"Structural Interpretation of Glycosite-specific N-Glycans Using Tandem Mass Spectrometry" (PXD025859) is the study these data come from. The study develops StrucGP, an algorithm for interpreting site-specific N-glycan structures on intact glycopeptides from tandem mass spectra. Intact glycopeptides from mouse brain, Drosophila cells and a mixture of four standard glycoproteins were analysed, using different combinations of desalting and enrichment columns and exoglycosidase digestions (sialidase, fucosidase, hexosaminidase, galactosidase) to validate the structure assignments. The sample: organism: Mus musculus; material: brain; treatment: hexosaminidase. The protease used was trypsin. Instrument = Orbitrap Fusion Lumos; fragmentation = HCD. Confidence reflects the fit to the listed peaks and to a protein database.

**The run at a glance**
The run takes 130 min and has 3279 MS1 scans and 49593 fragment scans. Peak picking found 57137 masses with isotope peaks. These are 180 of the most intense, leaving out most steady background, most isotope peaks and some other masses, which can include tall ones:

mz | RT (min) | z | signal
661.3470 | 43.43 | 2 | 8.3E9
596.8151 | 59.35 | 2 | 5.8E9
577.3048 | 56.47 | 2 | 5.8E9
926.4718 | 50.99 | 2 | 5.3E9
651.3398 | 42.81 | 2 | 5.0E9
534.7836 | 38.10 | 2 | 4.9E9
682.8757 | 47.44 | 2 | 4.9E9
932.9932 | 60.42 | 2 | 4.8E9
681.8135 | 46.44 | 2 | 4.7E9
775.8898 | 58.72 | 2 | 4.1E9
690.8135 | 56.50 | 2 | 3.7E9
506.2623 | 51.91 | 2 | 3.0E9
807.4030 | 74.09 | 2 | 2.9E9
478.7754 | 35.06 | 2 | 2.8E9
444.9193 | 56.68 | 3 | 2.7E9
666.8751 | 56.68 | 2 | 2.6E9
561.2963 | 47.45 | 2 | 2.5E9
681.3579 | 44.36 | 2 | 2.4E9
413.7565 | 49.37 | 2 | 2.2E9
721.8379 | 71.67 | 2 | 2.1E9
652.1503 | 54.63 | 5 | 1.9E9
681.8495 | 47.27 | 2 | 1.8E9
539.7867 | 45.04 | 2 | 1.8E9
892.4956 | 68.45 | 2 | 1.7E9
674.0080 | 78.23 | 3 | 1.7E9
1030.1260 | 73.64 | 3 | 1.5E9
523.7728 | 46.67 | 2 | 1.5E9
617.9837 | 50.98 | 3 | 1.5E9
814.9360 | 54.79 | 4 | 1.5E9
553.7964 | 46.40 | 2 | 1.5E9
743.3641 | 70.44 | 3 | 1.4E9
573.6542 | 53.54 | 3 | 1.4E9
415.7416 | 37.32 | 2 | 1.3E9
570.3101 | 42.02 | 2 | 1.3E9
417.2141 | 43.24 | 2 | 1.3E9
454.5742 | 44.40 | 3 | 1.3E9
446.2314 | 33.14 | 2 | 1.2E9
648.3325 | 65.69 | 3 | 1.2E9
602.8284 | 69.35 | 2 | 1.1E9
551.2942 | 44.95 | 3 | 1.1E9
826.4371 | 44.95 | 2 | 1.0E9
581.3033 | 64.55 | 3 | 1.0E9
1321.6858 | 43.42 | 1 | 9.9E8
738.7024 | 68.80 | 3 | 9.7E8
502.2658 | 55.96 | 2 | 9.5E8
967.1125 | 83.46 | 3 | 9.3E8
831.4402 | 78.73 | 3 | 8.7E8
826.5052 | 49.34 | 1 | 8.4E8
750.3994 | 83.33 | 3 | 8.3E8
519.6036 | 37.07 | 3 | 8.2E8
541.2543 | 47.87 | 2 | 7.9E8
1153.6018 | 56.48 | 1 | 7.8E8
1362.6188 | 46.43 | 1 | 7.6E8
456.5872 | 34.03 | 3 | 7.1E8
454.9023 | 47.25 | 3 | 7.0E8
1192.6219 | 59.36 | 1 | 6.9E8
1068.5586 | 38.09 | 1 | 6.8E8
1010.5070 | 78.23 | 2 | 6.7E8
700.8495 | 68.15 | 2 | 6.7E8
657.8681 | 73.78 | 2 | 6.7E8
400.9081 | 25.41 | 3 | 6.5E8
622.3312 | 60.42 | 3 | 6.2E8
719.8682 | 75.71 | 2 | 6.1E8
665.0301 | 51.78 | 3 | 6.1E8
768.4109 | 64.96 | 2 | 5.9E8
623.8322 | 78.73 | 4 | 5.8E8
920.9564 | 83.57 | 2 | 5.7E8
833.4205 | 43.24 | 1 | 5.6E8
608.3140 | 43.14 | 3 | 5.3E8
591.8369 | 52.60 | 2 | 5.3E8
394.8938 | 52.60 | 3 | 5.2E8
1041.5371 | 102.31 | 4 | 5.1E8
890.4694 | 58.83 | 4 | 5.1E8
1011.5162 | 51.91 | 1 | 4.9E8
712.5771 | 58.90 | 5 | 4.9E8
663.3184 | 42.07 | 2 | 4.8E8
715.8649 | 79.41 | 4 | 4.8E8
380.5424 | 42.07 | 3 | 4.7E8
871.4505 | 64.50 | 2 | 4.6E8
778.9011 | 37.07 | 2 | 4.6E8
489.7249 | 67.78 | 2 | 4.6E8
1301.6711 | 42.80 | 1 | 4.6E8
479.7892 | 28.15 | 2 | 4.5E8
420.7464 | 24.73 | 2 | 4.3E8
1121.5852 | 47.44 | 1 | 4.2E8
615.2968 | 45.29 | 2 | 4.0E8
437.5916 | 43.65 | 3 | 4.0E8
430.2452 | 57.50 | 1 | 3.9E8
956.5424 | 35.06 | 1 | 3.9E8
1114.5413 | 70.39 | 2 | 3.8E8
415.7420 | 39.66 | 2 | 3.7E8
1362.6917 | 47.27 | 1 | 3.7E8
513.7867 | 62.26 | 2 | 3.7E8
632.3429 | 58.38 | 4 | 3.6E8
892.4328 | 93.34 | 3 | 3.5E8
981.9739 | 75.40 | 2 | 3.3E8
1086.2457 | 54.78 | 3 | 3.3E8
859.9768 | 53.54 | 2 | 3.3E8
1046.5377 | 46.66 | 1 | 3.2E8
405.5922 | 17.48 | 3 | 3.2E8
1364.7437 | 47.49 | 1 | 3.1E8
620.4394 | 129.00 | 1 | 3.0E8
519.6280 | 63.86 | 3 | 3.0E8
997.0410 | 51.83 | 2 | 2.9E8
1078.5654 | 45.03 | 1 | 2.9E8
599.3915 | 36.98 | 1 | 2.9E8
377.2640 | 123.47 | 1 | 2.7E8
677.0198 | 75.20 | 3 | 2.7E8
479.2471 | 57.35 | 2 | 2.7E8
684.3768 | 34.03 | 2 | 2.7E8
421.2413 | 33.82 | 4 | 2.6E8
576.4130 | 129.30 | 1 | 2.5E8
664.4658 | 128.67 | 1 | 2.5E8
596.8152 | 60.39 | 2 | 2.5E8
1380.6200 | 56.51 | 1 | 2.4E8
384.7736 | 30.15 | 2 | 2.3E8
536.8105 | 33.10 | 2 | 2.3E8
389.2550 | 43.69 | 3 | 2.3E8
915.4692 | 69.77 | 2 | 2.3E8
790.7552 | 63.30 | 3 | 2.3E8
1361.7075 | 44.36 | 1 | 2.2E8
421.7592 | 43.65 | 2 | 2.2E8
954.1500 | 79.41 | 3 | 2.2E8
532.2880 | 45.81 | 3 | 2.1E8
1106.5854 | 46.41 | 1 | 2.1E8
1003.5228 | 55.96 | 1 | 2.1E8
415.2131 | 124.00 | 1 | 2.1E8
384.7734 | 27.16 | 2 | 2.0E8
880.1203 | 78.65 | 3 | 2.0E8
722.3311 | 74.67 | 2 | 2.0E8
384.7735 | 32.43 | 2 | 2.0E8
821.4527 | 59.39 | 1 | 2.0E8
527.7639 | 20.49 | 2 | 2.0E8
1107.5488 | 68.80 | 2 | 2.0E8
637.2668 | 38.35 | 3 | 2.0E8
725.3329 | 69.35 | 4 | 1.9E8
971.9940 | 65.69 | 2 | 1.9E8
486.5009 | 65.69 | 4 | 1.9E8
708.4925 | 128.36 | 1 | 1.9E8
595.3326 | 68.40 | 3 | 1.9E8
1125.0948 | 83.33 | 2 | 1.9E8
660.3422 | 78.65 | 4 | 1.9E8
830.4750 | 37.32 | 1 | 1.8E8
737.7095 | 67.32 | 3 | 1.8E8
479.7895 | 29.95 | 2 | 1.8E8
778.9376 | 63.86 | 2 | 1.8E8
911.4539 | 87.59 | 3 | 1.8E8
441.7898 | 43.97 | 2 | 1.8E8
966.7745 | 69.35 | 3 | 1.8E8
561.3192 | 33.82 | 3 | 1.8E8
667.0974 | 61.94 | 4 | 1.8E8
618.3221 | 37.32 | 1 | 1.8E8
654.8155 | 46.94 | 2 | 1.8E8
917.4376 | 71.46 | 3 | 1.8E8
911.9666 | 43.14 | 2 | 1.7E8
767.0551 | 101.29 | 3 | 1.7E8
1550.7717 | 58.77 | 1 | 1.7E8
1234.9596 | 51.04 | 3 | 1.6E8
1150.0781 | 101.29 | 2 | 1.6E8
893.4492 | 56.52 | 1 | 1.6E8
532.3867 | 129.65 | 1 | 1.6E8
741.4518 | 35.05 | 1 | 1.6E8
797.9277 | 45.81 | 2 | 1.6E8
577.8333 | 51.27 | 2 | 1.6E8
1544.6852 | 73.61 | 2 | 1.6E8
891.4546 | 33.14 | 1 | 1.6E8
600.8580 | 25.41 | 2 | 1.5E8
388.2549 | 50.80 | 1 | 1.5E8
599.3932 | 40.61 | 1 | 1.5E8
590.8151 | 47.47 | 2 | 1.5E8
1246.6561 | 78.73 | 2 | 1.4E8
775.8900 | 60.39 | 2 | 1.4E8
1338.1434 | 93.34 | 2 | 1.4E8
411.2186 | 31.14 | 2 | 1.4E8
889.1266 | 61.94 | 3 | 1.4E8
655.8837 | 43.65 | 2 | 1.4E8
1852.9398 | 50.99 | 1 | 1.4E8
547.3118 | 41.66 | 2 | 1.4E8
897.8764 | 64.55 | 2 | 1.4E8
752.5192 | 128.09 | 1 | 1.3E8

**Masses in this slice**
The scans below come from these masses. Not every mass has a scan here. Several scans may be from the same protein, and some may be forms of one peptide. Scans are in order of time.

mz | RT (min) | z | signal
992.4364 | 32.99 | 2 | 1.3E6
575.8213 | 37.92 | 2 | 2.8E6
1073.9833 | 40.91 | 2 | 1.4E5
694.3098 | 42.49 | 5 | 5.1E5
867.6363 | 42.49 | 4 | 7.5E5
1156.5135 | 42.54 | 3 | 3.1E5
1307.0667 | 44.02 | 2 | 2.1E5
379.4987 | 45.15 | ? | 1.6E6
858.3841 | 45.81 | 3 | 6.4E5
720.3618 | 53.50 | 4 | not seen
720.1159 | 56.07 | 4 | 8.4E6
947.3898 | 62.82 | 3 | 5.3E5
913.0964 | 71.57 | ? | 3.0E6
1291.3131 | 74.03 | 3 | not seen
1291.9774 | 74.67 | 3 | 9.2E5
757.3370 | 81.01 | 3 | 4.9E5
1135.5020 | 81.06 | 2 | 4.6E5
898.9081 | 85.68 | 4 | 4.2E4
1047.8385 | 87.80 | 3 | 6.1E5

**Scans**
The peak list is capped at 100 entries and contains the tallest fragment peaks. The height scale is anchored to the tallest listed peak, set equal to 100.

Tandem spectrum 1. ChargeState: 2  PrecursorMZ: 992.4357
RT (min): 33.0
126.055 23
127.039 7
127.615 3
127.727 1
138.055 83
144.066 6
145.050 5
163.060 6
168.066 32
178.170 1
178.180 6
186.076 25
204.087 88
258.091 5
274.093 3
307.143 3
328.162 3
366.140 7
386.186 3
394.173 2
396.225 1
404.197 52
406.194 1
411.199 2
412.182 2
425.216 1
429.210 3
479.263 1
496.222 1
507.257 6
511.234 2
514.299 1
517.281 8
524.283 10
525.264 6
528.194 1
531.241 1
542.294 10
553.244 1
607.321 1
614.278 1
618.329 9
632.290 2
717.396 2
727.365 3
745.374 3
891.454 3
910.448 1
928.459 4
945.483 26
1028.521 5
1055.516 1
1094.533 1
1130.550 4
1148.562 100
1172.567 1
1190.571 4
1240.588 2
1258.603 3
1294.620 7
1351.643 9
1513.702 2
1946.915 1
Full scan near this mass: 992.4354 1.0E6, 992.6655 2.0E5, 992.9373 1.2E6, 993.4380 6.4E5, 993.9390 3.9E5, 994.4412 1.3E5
Interpretation: GGN(+1038.38)VTLPC(+57.02)K
P(correct): 0.90
Other candidates: none close
Source protein: Hyaluronan and proteoglycan link protein 1 (Hapln1, Q9QUP5)
Interpreted peaks:
mz,ion
307.14,y2
404.20,y3
517.28,y4
618.33,y5
717.40,y6
328.16,b4
429.21,b5
542.29,b6
386.19,y3-H2O
411.20,b5-H2O
412.18,b5-NH3
524.28,b6-H2O
525.26,b6-NH3
514.30,a6
138.06,HexNAc fragment
144.07,HexNAc fragment
168.07,HexNAc-2H2O
186.08,HexNAc-H2O
204.09,HexNAc
366.14,HexHexNAc
528.19,Hex2HexNAc
945.48,Y0
1148.56,Y1
1294.62,Y1+Fuc
1351.64,Y2
1513.70,Y3
258.09,internal-PC(+57.02)

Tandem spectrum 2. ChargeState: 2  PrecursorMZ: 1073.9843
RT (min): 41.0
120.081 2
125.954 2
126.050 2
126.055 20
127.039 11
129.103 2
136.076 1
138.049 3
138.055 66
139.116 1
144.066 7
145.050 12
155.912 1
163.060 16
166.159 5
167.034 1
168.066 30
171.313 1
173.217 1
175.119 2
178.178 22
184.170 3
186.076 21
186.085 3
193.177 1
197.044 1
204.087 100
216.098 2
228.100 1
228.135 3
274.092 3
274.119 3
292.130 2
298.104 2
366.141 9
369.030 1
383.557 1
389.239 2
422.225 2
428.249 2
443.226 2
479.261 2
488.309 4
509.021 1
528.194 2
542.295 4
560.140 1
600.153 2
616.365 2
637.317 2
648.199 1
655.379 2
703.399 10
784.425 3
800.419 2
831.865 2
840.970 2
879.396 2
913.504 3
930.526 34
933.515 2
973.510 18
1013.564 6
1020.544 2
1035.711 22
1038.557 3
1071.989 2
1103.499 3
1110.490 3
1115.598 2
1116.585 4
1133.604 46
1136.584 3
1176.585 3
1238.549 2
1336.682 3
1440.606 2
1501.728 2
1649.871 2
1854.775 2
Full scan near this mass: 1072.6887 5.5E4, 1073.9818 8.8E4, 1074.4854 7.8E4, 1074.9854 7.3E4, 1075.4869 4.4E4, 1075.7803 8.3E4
Interpretation: N(+1216.42)ISQVLEK
P(correct): 0.90
Other candidates: none close
Source protein: Disintegrin and metalloproteinase domain-containing protein 10 (Adam10, O35598)
Interpreted peaks:
mz,ion
389.24,y3
488.31,y4
616.37,y5
703.40,y6
228.14,b2
443.23,b4
542.30,b5
655.38,b6
784.43,b7
129.10,y1-H2O
138.06,HexNAc fragment
144.07,HexNAc fragment
168.07,HexNAc-2H2O
186.08,HexNAc-H2O
204.09,HexNAc
366.14,HexHexNAc
528.19,Hex2HexNAc
930.53,Y0
1133.60,Y1
1336.68,Y2
216.10,internal-SQ
428.25,internal-ISQV

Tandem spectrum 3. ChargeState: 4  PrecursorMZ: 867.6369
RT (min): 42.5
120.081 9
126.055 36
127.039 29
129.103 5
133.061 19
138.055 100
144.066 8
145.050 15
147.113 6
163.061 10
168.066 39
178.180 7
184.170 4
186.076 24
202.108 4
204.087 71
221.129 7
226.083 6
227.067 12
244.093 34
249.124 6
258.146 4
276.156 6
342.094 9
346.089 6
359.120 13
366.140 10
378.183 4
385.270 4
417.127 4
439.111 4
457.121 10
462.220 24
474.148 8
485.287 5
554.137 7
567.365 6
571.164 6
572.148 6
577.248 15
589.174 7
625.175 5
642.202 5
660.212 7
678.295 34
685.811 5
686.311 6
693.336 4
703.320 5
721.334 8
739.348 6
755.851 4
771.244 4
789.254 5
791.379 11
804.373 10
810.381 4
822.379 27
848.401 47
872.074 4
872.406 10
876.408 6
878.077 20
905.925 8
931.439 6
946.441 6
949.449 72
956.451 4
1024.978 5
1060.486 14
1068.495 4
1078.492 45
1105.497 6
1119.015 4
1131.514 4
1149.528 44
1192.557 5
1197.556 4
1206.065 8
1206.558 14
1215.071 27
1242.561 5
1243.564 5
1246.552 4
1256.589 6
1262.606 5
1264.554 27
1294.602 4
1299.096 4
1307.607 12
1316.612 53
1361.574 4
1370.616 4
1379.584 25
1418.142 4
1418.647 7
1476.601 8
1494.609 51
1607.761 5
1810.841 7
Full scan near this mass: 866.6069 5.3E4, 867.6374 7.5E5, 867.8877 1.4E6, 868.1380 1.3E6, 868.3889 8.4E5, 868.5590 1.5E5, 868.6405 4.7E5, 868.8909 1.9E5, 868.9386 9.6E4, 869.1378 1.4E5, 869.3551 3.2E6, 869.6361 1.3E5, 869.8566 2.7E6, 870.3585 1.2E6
Interpretation: FTFTSHTPGEHQIC(+57.02)LHSNSTK plus an N-glycan near 1038 Da; its composition is open
P(correct): 0.90
Other candidates: none close
Source protein: Transmembrane emp24 domain-containing protein 9 (Tmed9, Q99KF1)
Interpreted peaks:
mz,ion
147.11,y1
946.44,y8
755.85,y13²⁺
1607.76,y14
249.12,b2
721.33,b6
822.38,b7
1105.50,b10
1242.56,b11
1370.62,b12
685.81,b12²⁺
129.10,y1-H2O
1307.61,y11-NH3
378.18,b3-H2O
703.32,b6-H2O
221.13,a2
693.34,a6
138.06,HexNAc fragment
144.07,HexNAc fragment
168.07,HexNAc-2H2O
186.08,HexNAc-H2O
204.09,HexNAc
366.14,HexHexNAc
810.38,Y0³⁺
878.08,Y1³⁺
1215.07,Y0²⁺
1316.61,Y1²⁺
1418.14,Y2²⁺
120.08,imm(F)
686.31,b12²⁺+i
1243.56,b11+i
1418.65,Y2²⁺+i

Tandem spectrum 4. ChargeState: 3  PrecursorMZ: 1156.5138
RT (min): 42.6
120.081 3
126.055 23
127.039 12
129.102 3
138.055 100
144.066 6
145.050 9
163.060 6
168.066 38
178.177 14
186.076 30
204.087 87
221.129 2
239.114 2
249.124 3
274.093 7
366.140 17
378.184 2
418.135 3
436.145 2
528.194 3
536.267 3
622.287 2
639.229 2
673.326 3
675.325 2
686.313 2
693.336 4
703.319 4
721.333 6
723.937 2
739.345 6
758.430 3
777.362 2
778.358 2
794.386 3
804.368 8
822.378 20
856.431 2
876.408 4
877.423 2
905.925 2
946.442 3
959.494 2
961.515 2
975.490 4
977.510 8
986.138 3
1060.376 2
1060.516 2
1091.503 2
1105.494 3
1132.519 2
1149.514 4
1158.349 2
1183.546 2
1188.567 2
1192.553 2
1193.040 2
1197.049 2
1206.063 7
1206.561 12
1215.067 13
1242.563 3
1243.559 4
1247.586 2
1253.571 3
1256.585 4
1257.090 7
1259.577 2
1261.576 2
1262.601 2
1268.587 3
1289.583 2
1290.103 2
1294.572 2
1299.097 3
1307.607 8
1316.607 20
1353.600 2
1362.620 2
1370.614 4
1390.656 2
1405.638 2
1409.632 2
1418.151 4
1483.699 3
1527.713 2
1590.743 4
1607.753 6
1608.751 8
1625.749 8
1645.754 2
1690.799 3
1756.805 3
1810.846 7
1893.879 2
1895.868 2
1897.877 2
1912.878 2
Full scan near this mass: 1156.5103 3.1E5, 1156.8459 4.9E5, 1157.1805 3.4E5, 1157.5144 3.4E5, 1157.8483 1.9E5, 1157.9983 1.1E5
Interpretation: FTFTSHTPGEHQIC(+57.02)LHSNSTK with an N-glycan of about 1038 Da, composition not settled
P(correct): 0.90
Other candidates: none close
Source protein: Transmembrane emp24 domain-containing protein 9 (Tmed9, Q99KF1)
Interpreted peaks:
mz,ion
536.27,y5
673.33,y6
946.44,y8
1607.75,y14
249.12,b2
721.33,b6
822.38,b7
1105.49,b10
1242.56,b11
1370.61,b12
1483.70,b13
1756.81,b15
1893.88,b16
1091.50,b19²⁺
129.10,y1-H2O
1307.61,y11-NH3
1590.74,y14-NH3
1690.80,y15-H2O
1132.52,y20-H2O²⁺
378.18,b3-H2O
703.32,b6-H2O
221.13,a2
693.34,a6
794.39,a7
138.06,HexNAc fragment
144.07,HexNAc fragment
168.07,HexNAc-2H2O
186.08,HexNAc-H2O
204.09,HexNAc
366.14,HexHexNAc
528.19,Hex2HexNAc
1215.07,Y0²⁺
1316.61,Y1²⁺
1418.15,Y2²⁺
239.11,internal-HT
120.08,imm(F)
1243.56,b11+i
1608.75,y14+i

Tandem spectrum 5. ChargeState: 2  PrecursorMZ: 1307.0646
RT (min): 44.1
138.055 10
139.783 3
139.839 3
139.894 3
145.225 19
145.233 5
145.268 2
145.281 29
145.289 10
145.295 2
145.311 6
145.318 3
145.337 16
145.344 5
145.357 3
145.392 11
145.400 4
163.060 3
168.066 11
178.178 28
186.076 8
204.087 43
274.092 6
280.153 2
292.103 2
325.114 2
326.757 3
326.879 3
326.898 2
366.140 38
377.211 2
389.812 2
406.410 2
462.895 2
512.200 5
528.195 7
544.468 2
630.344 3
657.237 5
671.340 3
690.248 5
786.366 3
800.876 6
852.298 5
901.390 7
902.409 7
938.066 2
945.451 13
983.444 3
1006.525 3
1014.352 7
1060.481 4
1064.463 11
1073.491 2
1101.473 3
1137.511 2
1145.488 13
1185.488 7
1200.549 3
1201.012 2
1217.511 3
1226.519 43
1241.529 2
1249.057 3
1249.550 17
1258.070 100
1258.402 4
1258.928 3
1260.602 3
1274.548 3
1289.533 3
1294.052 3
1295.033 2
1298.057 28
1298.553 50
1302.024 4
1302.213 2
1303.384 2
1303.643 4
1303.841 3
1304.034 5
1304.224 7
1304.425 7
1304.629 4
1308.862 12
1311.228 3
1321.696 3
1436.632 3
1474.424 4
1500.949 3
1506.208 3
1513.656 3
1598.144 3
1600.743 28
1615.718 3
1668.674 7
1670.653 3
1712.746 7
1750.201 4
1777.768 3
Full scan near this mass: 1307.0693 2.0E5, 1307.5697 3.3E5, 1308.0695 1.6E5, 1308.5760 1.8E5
Interpretation: DQALKDDDAETGLT(+79.97)DGEEKEEPK
P(correct): 0.35
Other candidates: DQALKDDDAET(+79.97)GLTDGEEKEEPK 0.30
Same sequence; the site is what is uncertain.
Source protein: Synaptotagmin-1 (Syt1, P46096), if the peptide is right
Interpreted peaks, taking the likeliest candidate:
mz,ion
630.34,y5
945.45,y8
1060.48,y9
1712.75,y15
1249.55,y22²⁺
671.34,b6
786.37,b7
901.39,b8
1101.47,b10
1668.67,b15
1185.49,b21²⁺
1200.55,y22-H3PO4²⁺
1241.53,b12-H2O
1258.07,precursor-H3PO4²⁺
1298.06,precursor-H2O²⁺
1298.55,precursor-NH3²⁺

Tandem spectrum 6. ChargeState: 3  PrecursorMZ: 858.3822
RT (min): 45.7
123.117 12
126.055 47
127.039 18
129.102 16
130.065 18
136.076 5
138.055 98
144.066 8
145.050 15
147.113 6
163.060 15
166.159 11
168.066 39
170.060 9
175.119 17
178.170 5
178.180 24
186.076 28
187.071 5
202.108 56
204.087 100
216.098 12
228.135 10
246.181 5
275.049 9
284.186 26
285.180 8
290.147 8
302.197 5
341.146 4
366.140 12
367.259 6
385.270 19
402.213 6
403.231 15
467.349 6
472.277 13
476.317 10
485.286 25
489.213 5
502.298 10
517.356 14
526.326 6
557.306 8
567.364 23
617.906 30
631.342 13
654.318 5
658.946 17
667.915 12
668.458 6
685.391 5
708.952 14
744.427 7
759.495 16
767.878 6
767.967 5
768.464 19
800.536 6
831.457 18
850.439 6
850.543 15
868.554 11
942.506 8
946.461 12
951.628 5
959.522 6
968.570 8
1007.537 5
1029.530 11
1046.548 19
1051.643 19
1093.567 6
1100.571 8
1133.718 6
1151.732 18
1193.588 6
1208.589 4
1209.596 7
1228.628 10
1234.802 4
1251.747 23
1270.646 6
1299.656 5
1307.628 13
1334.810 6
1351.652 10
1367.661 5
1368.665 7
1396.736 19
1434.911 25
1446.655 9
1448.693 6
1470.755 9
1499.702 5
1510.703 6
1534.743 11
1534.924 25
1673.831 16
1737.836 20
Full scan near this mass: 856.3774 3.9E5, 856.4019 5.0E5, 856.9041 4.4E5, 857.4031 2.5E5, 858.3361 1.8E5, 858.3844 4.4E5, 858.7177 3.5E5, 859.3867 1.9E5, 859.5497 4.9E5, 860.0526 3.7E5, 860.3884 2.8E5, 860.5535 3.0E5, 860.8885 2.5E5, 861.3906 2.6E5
Interpretation: VQNM(+15.99)SQSIEVLDR with an N-glycan of about 1038 Da, composition not settled
P(correct): 0.90
Other candidates: none close
Source protein: Noelin (Olfm1, O88998)
Interpreted peaks:
mz,ion
175.12,y1
290.15,y2
403.23,y3
502.30,y4
631.34,y5
744.43,y6
831.46,y7
959.52,y8
1046.55,y9
1193.59,y10
1307.63,y11
654.32,y11²⁺
228.14,b2
489.21,b4
1029.53,y9-NH3
138.06,HexNAc fragment
144.07,HexNAc fragment
168.07,HexNAc-2H2O
186.08,HexNAc-H2O
204.09,HexNAc
366.14,HexHexNAc
767.88,Y0²⁺
1534.74,Y0
1737.84,Y1

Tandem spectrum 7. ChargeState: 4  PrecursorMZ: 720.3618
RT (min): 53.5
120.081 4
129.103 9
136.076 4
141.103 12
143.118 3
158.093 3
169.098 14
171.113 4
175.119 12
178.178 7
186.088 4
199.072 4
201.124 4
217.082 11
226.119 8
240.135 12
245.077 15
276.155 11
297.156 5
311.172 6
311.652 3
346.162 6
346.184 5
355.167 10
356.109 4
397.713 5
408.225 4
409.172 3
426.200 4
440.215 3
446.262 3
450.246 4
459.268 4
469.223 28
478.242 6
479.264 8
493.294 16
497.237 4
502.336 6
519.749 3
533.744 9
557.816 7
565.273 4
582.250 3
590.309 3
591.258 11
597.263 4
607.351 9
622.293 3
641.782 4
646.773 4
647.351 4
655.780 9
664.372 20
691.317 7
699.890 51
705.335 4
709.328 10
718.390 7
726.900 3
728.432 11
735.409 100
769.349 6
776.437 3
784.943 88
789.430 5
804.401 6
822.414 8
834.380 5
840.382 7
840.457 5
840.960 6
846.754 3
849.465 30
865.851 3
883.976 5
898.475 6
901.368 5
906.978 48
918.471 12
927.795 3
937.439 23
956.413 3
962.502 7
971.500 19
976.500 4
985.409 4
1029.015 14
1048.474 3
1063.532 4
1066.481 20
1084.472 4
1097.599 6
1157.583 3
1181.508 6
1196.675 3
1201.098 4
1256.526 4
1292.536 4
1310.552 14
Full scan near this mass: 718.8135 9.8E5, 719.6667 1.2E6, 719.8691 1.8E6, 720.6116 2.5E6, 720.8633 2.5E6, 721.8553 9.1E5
Interpretation: TPASQPFVLPM(+15.99)GVISRN(+0.98)EDYPRAC(+57.02)R
P(correct): 0.40
Other candidates: none close
Source protein: F-box protein 31 (FBXO31, A0A8V0XRN4, Gallus gallus), if the peptide is right
Interpreted peaks:
mz,ion
175.12,y1
822.41,y6
937.44,y7
469.22,y7²⁺
1066.48,y8
533.74,y8²⁺
1181.51,y9
591.26,y9²⁺
565.27,y14³⁺
849.47,b16²⁺
906.98,b17²⁺
971.50,b18²⁺
1029.02,b19²⁺
158.09,y1-NH3
1048.47,y8-H2O
582.25,y9-H2O²⁺
840.46,b16-H2O²⁺
962.50,b18-H2O²⁺
171.11,a2
120.08,imm(F)
136.08,imm(Y)
840.96,b16-H2O²⁺+i

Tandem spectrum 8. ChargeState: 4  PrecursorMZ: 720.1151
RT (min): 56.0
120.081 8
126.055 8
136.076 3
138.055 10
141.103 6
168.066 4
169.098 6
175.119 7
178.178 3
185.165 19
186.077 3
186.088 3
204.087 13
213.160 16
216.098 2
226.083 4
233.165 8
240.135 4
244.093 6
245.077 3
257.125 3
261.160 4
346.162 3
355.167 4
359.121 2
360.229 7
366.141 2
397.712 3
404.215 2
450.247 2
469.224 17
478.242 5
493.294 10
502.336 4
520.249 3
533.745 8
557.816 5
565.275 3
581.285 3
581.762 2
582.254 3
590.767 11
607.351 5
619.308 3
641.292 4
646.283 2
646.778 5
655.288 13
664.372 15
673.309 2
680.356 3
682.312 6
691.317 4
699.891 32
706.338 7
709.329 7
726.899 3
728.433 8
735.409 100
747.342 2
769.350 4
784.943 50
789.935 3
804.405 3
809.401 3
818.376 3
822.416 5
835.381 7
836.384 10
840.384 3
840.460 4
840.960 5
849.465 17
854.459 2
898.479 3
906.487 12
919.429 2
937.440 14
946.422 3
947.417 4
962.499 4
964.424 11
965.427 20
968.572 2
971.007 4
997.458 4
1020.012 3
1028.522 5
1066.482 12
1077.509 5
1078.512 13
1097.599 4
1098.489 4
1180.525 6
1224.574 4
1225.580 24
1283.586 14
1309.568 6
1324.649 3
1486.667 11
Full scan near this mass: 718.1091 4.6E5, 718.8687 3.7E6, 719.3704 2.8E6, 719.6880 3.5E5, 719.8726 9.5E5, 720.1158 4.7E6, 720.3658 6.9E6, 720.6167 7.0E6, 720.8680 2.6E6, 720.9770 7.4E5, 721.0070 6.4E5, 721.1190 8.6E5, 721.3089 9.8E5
Interpretation: TPASQPFVLPM(+15.99)GVISRNEDYPRAC(+57.02)R
P(correct): 0.60
Other candidates: none close
Source protein: F-box protein 31 (FBXO31, A0A8V0XRN4, Gallus gallus), if the peptide is right
Interpreted peaks:
mz,ion
175.12,y1
822.42,y6
937.44,y7
469.22,y7²⁺
1066.48,y8
533.75,y8²⁺
1180.53,y9
590.77,y9²⁺
849.47,b16²⁺
906.49,b17²⁺
971.01,b18²⁺
1028.52,b19²⁺
919.43,y7-H2O
581.76,y9-H2O²⁺
582.25,y9-NH3²⁺
809.40,y13-H2O²⁺
840.46,b16-H2O²⁺
962.50,b18-NH3²⁺
1020.01,b19-NH3²⁺
359.12,internal-NED
120.08,imm(F)
136.08,imm(Y)
840.96,b16-H2O²⁺+i
Likely also present: IVFLEESSQQEK [z=2] - b2 213.16, b3 360.23, y3 404.22, y5 619.31, y6 706.34, y8 964.42, y9 1077.51

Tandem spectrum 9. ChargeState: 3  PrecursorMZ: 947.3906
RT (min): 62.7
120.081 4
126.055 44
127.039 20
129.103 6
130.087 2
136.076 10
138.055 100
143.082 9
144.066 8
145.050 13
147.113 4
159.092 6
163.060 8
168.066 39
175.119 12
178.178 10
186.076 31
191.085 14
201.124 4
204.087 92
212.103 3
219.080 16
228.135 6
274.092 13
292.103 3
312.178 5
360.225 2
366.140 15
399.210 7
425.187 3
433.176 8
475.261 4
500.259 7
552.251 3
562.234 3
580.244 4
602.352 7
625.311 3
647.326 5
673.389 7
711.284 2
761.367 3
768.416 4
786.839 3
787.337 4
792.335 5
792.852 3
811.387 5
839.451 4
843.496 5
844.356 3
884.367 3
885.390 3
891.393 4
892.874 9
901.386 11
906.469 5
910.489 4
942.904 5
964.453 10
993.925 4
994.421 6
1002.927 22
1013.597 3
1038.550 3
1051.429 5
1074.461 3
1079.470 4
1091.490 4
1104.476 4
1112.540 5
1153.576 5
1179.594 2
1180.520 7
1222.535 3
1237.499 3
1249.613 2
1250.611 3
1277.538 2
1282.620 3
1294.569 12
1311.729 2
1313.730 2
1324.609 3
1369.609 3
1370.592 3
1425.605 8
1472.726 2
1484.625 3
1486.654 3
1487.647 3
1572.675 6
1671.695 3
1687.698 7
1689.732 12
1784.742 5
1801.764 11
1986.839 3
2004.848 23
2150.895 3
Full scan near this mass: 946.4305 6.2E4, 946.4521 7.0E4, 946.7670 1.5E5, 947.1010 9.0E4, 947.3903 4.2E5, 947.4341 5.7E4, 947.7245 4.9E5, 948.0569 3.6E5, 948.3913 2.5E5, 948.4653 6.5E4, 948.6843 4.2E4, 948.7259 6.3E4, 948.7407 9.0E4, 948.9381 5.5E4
Interpretation: SMVDFMNTDNFTSHR plus an N-glycan near 1038 Da; its composition is open
P(correct): 0.90
Other candidates: none close
Source protein: Noelin (Olfm1, O88998)
Interpreted peaks:
mz,ion
175.12,y1
312.18,y2
399.21,y3
500.26,y4
647.33,y5
761.37,y6
1091.49,y9
1222.54,y10
1369.61,y11
1484.63,y12
219.08,b2
433.18,b4
580.24,b5
711.28,b6
1074.46,y9-NH3
562.23,b5-H2O
191.09,a2
552.25,a5
138.06,HexNAc fragment
144.07,HexNAc fragment
168.07,HexNAc-2H2O
186.08,HexNAc-H2O
204.09,HexNAc
366.14,HexHexNAc
901.39,Y0²⁺
1002.93,Y1²⁺
1104.48,Y2²⁺
1801.76,Y0
2004.85,Y1
2150.90,Y1+Fuc
120.08,imm(F)

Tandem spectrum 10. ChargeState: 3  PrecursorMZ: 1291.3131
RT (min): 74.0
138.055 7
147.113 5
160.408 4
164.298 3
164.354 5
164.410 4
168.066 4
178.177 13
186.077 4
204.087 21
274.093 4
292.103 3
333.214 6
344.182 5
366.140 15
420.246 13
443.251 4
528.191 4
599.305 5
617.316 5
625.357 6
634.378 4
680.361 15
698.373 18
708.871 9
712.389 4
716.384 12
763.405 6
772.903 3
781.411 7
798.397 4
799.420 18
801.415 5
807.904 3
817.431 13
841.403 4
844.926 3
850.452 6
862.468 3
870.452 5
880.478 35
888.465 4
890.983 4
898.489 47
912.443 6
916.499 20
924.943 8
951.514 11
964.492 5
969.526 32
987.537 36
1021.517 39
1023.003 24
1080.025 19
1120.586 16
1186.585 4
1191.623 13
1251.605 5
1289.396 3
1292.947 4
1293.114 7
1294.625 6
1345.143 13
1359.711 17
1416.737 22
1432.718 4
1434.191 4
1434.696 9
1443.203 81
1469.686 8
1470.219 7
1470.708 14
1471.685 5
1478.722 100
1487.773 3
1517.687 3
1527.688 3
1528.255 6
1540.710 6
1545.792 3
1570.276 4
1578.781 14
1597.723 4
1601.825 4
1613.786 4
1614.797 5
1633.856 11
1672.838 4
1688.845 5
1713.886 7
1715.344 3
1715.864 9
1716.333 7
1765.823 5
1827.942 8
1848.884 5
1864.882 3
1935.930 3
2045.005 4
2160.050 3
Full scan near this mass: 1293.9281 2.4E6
Interpretation: TELVSSVTVAPVTSENVNPVC(+57.02)SGGAGPAAVGNSETLSSVK
P(correct): 0.99
Other candidates: none close
Source protein: G protein-regulated inducer of neurite outgrowth 1 (Gprin1, Q3UNH4)
Interpreted peaks:
mz,ion
147.11,y1
333.21,y3
420.25,y4
634.38,y6
850.45,y8
964.49,y9
1021.52,y10
1120.59,y11
1191.62,y12
1359.71,y14
680.36,y14²⁺
1416.74,y15
708.87,y15²⁺
1487.77,y16
772.90,y17²⁺
1601.83,y18
801.42,y18²⁺
1688.85,y19
844.93,y19²⁺
1848.88,y20
924.94,y20²⁺
2045.01,y22
1023.00,y22²⁺
1080.03,y23²⁺
1186.59,y25²⁺
1294.63,y27²⁺
1345.14,y28²⁺
1443.20,y30²⁺
1478.72,y31²⁺
1528.26,y32²⁺
1578.78,y33²⁺
1715.34,y36²⁺
344.18,b3
443.25,b4
617.32,b6
716.38,b7
817.43,b8
916.50,b9
987.54,b10
1713.89,b17
1827.94,b18
1434.19,y30-H2O²⁺
1434.70,y30-NH3²⁺
1470.22,y31-NH3²⁺
1570.28,y33-NH3²⁺
599.31,b6-H2O
698.37,b7-H2O
799.42,b8-H2O
898.49,b9-H2O
969.53,b10-H2O
1470.71,y31-NH3²⁺+i

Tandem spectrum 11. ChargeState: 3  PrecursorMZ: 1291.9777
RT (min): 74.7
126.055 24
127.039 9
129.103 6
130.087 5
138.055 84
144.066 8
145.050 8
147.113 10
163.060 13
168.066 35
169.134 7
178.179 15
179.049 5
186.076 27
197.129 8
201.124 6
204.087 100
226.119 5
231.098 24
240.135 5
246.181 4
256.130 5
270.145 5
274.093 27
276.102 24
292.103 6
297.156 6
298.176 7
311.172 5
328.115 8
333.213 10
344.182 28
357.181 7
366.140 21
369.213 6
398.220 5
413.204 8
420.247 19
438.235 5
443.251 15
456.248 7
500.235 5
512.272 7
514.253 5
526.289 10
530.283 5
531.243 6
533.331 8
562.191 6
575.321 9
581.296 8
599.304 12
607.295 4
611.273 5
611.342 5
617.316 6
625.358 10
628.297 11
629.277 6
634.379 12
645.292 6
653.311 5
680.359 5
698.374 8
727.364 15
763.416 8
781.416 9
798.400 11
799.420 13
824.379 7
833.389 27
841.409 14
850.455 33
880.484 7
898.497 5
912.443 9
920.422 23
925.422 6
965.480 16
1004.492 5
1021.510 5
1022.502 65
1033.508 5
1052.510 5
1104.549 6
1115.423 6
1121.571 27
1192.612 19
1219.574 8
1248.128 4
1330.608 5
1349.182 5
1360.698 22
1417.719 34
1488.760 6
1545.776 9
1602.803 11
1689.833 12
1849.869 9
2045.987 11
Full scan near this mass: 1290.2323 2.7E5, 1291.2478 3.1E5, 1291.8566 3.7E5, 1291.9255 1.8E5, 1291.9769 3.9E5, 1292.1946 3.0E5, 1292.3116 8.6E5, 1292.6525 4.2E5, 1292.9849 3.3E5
Interpretation: TELVSSVTVAPVTSENVNPVC(+57.02)SGGAGPAAVGN(+0.98)SETLSSVK isolated at M+1
P(correct): 0.50
Other candidates: TELVSSVTVAPVTSEN(+0.98)VNPVC(+57.02)SGGAGPAAVGN(+0.98)SETLSSVK 0.20; TELVSSVTVAPVTSENVN(+0.98)PVC(+57.02)SGGAGPAAVGN(+0.98)SETLSSVK 0.15
Source protein: G protein-regulated inducer of neurite outgrowth 1 (Gprin1, Q3UNH4)
Interpreted peaks, taking the likeliest candidate:
mz,ion
147.11,y1
246.18,y2
333.21,y3
420.25,y4
533.33,y5
634.38,y6
763.42,y7
850.46,y8
965.48,y9
1022.50,y10
1121.57,y11
1192.61,y12
1360.70,y14
1417.72,y15
1488.76,y16
1545.78,y17
1602.80,y18
1689.83,y19
1849.87,y20
2045.99,y22
231.10,b2
344.18,b3
443.25,b4
530.28,b5
617.32,b6
129.10,y1-H2O
130.09,y1-NH3
1004.49,y10-H2O
1104.55,y11-NH3
512.27,b5-H2O
599.30,b6-H2O
698.37,b7-H2O
799.42,b8-H2O
898.50,b9-H2O
226.12,internal-AGP
240.14,internal-PAA
297.16,internal-AGPA
298.18,internal-PVT
311.17,internal-VNP
369.21,internal-TVAP
514.25,internal-PVTSE
628.30,internal-PVTSEN

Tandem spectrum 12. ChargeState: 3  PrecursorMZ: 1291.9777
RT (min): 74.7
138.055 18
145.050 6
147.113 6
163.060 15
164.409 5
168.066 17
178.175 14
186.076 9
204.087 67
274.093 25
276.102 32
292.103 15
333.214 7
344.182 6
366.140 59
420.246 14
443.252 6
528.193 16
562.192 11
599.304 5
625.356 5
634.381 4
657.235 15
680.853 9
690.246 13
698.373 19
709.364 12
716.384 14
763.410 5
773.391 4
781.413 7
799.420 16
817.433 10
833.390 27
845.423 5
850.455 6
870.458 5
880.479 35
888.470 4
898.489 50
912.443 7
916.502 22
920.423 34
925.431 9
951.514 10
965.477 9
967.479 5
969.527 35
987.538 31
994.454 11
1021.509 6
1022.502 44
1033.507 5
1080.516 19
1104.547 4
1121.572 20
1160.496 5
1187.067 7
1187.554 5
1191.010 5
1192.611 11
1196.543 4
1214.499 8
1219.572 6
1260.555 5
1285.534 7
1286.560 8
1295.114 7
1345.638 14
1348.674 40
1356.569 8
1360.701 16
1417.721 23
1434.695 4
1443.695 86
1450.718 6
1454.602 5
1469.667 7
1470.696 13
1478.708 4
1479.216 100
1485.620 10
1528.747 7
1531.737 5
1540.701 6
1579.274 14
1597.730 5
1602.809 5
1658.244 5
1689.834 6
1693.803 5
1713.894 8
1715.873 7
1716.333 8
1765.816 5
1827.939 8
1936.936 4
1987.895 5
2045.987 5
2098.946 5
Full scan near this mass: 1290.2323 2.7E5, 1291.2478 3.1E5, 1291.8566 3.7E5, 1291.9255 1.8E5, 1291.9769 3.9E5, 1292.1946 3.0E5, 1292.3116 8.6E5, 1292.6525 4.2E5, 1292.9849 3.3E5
Interpretation: TELVSSVTVAPVTSENVNPVC(+57.02)SGGAGPAAVGN(+0.98)SETLSSVK isolated at M+1
P(correct): 0.90
Other candidates: none close
Source protein: G protein-regulated inducer of neurite outgrowth 1 (Gprin1, Q3UNH4)
Interpreted peaks:
mz,ion
147.11,y1
333.21,y3
420.25,y4
634.38,y6
850.46,y8
965.48,y9
1022.50,y10
1121.57,y11
1192.61,y12
1360.70,y14
680.85,y14²⁺
1417.72,y15
709.36,y15²⁺
773.39,y17²⁺
1602.81,y18
1689.83,y19
845.42,y19²⁺
925.43,y20²⁺
2045.99,y22
1080.52,y23²⁺
1187.07,y25²⁺
1295.11,y27²⁺
1345.64,y28²⁺
1443.70,y30²⁺
1479.22,y31²⁺
1528.75,y32²⁺
1579.27,y33²⁺
344.18,b3
443.25,b4
716.38,b7
817.43,b8
916.50,b9
987.54,b10
1713.89,b17
1827.94,b18
1104.55,y11-NH3
1434.70,y30-H2O²⁺
1470.70,y31-NH3²⁺
599.30,b6-H2O
698.37,b7-H2O
799.42,b8-H2O
898.49,b9-H2O
969.53,b10-H2O

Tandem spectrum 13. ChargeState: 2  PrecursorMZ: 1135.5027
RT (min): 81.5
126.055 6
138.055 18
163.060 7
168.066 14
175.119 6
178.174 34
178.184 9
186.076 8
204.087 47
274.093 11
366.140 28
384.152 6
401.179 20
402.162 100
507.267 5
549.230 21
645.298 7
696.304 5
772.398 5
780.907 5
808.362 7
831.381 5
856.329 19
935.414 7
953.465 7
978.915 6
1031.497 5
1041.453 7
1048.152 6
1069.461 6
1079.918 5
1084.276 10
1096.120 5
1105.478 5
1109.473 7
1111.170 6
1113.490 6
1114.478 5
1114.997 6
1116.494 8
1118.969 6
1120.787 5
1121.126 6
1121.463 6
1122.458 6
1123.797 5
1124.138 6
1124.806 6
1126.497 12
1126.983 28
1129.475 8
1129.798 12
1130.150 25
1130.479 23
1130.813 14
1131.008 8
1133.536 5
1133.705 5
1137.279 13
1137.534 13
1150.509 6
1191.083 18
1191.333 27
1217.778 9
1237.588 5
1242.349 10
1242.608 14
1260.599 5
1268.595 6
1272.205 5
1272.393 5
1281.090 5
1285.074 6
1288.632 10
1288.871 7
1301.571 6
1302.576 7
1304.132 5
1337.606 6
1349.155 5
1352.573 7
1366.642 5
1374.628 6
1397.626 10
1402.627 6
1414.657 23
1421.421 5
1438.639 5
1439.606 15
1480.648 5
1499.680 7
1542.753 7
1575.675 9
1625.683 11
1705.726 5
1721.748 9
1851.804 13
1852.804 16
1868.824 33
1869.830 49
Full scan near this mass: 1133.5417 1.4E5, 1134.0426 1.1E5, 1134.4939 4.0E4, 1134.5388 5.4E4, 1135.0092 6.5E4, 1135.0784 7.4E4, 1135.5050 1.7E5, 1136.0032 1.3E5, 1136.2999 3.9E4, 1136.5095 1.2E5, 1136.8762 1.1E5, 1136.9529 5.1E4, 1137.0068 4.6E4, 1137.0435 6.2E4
Interpretation: SNISGWWSSDDNLDGEGGAFR
P(correct): 0.90
Other candidates: none close
Source protein: Disks large-associated protein 4 (Dlgap4, B1AZP2)
Interpreted peaks:
mz,ion
175.12,y1
507.27,y5
808.36,y8
1150.51,y11
1352.57,y13
1439.61,y14
1625.68,y15
645.30,b6
831.38,b7
1126.50,precursor-H2O²⁺
1126.98,precursor-NH3²⁺

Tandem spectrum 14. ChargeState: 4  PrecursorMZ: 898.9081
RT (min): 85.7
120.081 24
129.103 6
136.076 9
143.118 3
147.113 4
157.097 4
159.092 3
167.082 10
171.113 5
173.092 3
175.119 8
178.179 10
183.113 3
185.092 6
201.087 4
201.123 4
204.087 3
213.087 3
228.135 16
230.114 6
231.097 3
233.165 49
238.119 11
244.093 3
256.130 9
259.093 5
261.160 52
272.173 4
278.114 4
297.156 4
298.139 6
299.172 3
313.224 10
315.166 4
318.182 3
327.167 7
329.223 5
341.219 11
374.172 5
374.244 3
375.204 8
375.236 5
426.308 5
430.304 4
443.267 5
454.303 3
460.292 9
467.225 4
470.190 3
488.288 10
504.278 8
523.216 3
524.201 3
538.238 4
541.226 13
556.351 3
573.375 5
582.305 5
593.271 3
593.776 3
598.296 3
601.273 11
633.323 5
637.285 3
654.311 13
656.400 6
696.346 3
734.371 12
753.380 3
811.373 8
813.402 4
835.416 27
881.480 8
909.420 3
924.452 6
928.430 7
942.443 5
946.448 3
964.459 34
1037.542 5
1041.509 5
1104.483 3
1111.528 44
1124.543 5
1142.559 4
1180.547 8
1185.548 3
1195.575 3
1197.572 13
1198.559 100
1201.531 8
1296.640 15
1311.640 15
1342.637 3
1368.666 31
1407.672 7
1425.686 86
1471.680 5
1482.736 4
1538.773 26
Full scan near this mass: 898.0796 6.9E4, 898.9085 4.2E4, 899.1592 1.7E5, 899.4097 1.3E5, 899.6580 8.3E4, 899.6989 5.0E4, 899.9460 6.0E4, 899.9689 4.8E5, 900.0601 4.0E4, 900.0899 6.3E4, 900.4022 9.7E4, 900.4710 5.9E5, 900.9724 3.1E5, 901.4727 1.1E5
Interpretation: LGLGIDEDDPTVDDTSAAVTEEM(+15.99)PPLEGDDDTSR isolated at M+1
P(correct): 0.60
Other candidates: none close
Source protein: Heat shock protein HSP 90-alpha (Hsp90aa1, P07901), if the peptide is right
Interpreted peaks:
mz,ion
175.12,y1
1104.48,y10
1201.53,y11
601.27,y11²⁺
171.11,b2
341.22,b4
454.30,b5
813.40,b8
928.43,b9
143.12,a2
313.22,a4
426.31,a5

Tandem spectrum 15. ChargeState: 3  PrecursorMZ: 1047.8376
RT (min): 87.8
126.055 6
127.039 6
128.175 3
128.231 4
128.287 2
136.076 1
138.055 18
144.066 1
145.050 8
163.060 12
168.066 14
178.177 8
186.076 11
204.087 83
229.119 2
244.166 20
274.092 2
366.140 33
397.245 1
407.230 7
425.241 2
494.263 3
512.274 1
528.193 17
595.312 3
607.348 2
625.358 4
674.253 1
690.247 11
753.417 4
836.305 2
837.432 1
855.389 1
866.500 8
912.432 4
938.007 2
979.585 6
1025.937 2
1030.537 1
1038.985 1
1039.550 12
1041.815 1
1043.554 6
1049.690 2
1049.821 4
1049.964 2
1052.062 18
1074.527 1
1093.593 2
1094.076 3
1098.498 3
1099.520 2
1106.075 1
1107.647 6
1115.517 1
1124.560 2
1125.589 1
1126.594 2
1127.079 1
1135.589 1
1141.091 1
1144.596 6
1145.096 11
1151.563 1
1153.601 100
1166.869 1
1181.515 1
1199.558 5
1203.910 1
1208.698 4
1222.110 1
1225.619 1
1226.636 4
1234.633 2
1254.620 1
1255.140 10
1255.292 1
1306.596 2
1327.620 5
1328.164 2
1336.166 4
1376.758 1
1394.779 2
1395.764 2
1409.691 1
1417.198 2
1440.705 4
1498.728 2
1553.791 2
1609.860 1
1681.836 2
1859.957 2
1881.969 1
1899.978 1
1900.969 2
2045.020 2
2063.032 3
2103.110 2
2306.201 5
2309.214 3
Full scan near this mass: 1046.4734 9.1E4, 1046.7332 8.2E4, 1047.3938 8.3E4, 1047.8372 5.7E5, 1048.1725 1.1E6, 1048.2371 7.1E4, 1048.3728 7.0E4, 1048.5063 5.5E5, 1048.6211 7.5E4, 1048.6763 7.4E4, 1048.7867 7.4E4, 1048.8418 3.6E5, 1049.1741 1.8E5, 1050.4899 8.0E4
Interpretation: LDPVSLQILQTWN(+1038.38)TSYPK
P(correct): 0.90
Other candidates: none close
Source protein: Noelin (Olfm1, O88998)
Interpreted peaks:
mz,ion
244.17,y2
407.23,y3
494.26,y4
595.31,y5
938.01,y16²⁺
229.12,b2
425.24,b4
512.27,b5
625.36,b6
753.42,b7
866.50,b8
979.59,b9
1107.65,b10
1208.70,b11
1394.78,b12
1609.86,b14
1859.96,b16
607.35,b6-H2O
1376.76,b12-H2O
397.25,a4
138.06,HexNAc fragment
144.07,HexNAc fragment
168.07,HexNAc-2H2O
186.08,HexNAc-H2O
204.09,HexNAc
366.14,HexHexNAc
528.19,Hex2HexNAc
1052.06,Y0²⁺
1153.60,Y1²⁺
1226.64,Y1+Fuc²⁺
1255.14,Y2²⁺
1328.16,Y2+Fuc²⁺
1336.17,Y3²⁺
1417.20,Y4²⁺
2103.11,Y0
2306.20,Y1
136.08,imm(Y)

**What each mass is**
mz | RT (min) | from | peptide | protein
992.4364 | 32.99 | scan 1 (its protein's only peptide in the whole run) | GGN(+1038.38)VTLPC(+57.02)K | Hapln1 (rests on one peptide)
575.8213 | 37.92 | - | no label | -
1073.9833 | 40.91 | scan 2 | N(+1216.42)ISQVLEK | Adam10
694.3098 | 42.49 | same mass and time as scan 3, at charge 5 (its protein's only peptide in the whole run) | FTFTSHTPGEHQIC(+57.02)LHSNSTK with an N-glycan of about 1038 Da, composition not settled | Tmed9 (rests on one peptide)
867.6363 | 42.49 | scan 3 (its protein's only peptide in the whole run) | FTFTSHTPGEHQIC(+57.02)LHSNSTK, glycosylated (about 1038 Da of glycan, composition uncertain) | Tmed9 (rests on one peptide)
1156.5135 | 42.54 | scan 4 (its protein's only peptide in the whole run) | FTFTSHTPGEHQIC(+57.02)LHSNSTK with an N-glycan of about 1038 Da, composition not settled | Tmed9 (rests on one peptide)
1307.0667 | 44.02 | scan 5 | DQALKDDDAETGLT(+79.97)DGEEKEEPK (only a guess) | Syt1, if the peptide is right
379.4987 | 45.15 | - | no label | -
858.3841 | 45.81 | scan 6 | VQNM(+15.99)SQSIEVLDR, glycosylated (about 1038 Da of glycan, composition uncertain) | Olfm1
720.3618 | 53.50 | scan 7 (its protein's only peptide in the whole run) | TPASQPFVLPM(+15.99)GVISRN(+0.98)EDYPRAC(+57.02)R (only a guess) | FBXO31, if the peptide is right (rests on one peptide)
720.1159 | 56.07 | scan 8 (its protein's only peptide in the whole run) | TPASQPFVLPM(+15.99)GVISRNEDYPRAC(+57.02)R (uncertain) | FBXO31, if the peptide is right (rests on one peptide)
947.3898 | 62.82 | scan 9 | SMVDFMNTDNFTSHR plus an N-glycan near 1038 Da; its composition is open | Olfm1
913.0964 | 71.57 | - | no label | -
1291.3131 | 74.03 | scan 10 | TELVSSVTVAPVTSENVNPVC(+57.02)SGGAGPAAVGNSETLSSVK | Gprin1
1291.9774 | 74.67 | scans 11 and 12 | TELVSSVTVAPVTSENVNPVC(+57.02)SGGAGPAAVGN(+0.98)SETLSSVK isolated at M+1 | Gprin1
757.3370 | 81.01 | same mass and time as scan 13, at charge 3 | SNISGWWSSDDNLDGEGGAFR | Dlgap4
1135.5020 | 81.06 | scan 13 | SNISGWWSSDDNLDGEGGAFR | Dlgap4
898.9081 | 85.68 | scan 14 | LGLGIDEDDPTVDDTSAAVTEEM(+15.99)PPLEGDDDTSR isolated at M+1 (uncertain) | Hsp90aa1, if the peptide is right
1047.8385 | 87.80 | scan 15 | LDPVSLQILQTWN(+1038.38)TSYPK | Olfm1

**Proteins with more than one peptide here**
- Scans 6, 9 and 15: 3 peptides of Noelin (Olfm1, O88998). These scans cover residues 101-113, 279-293 and 382-399 of its 485 residues.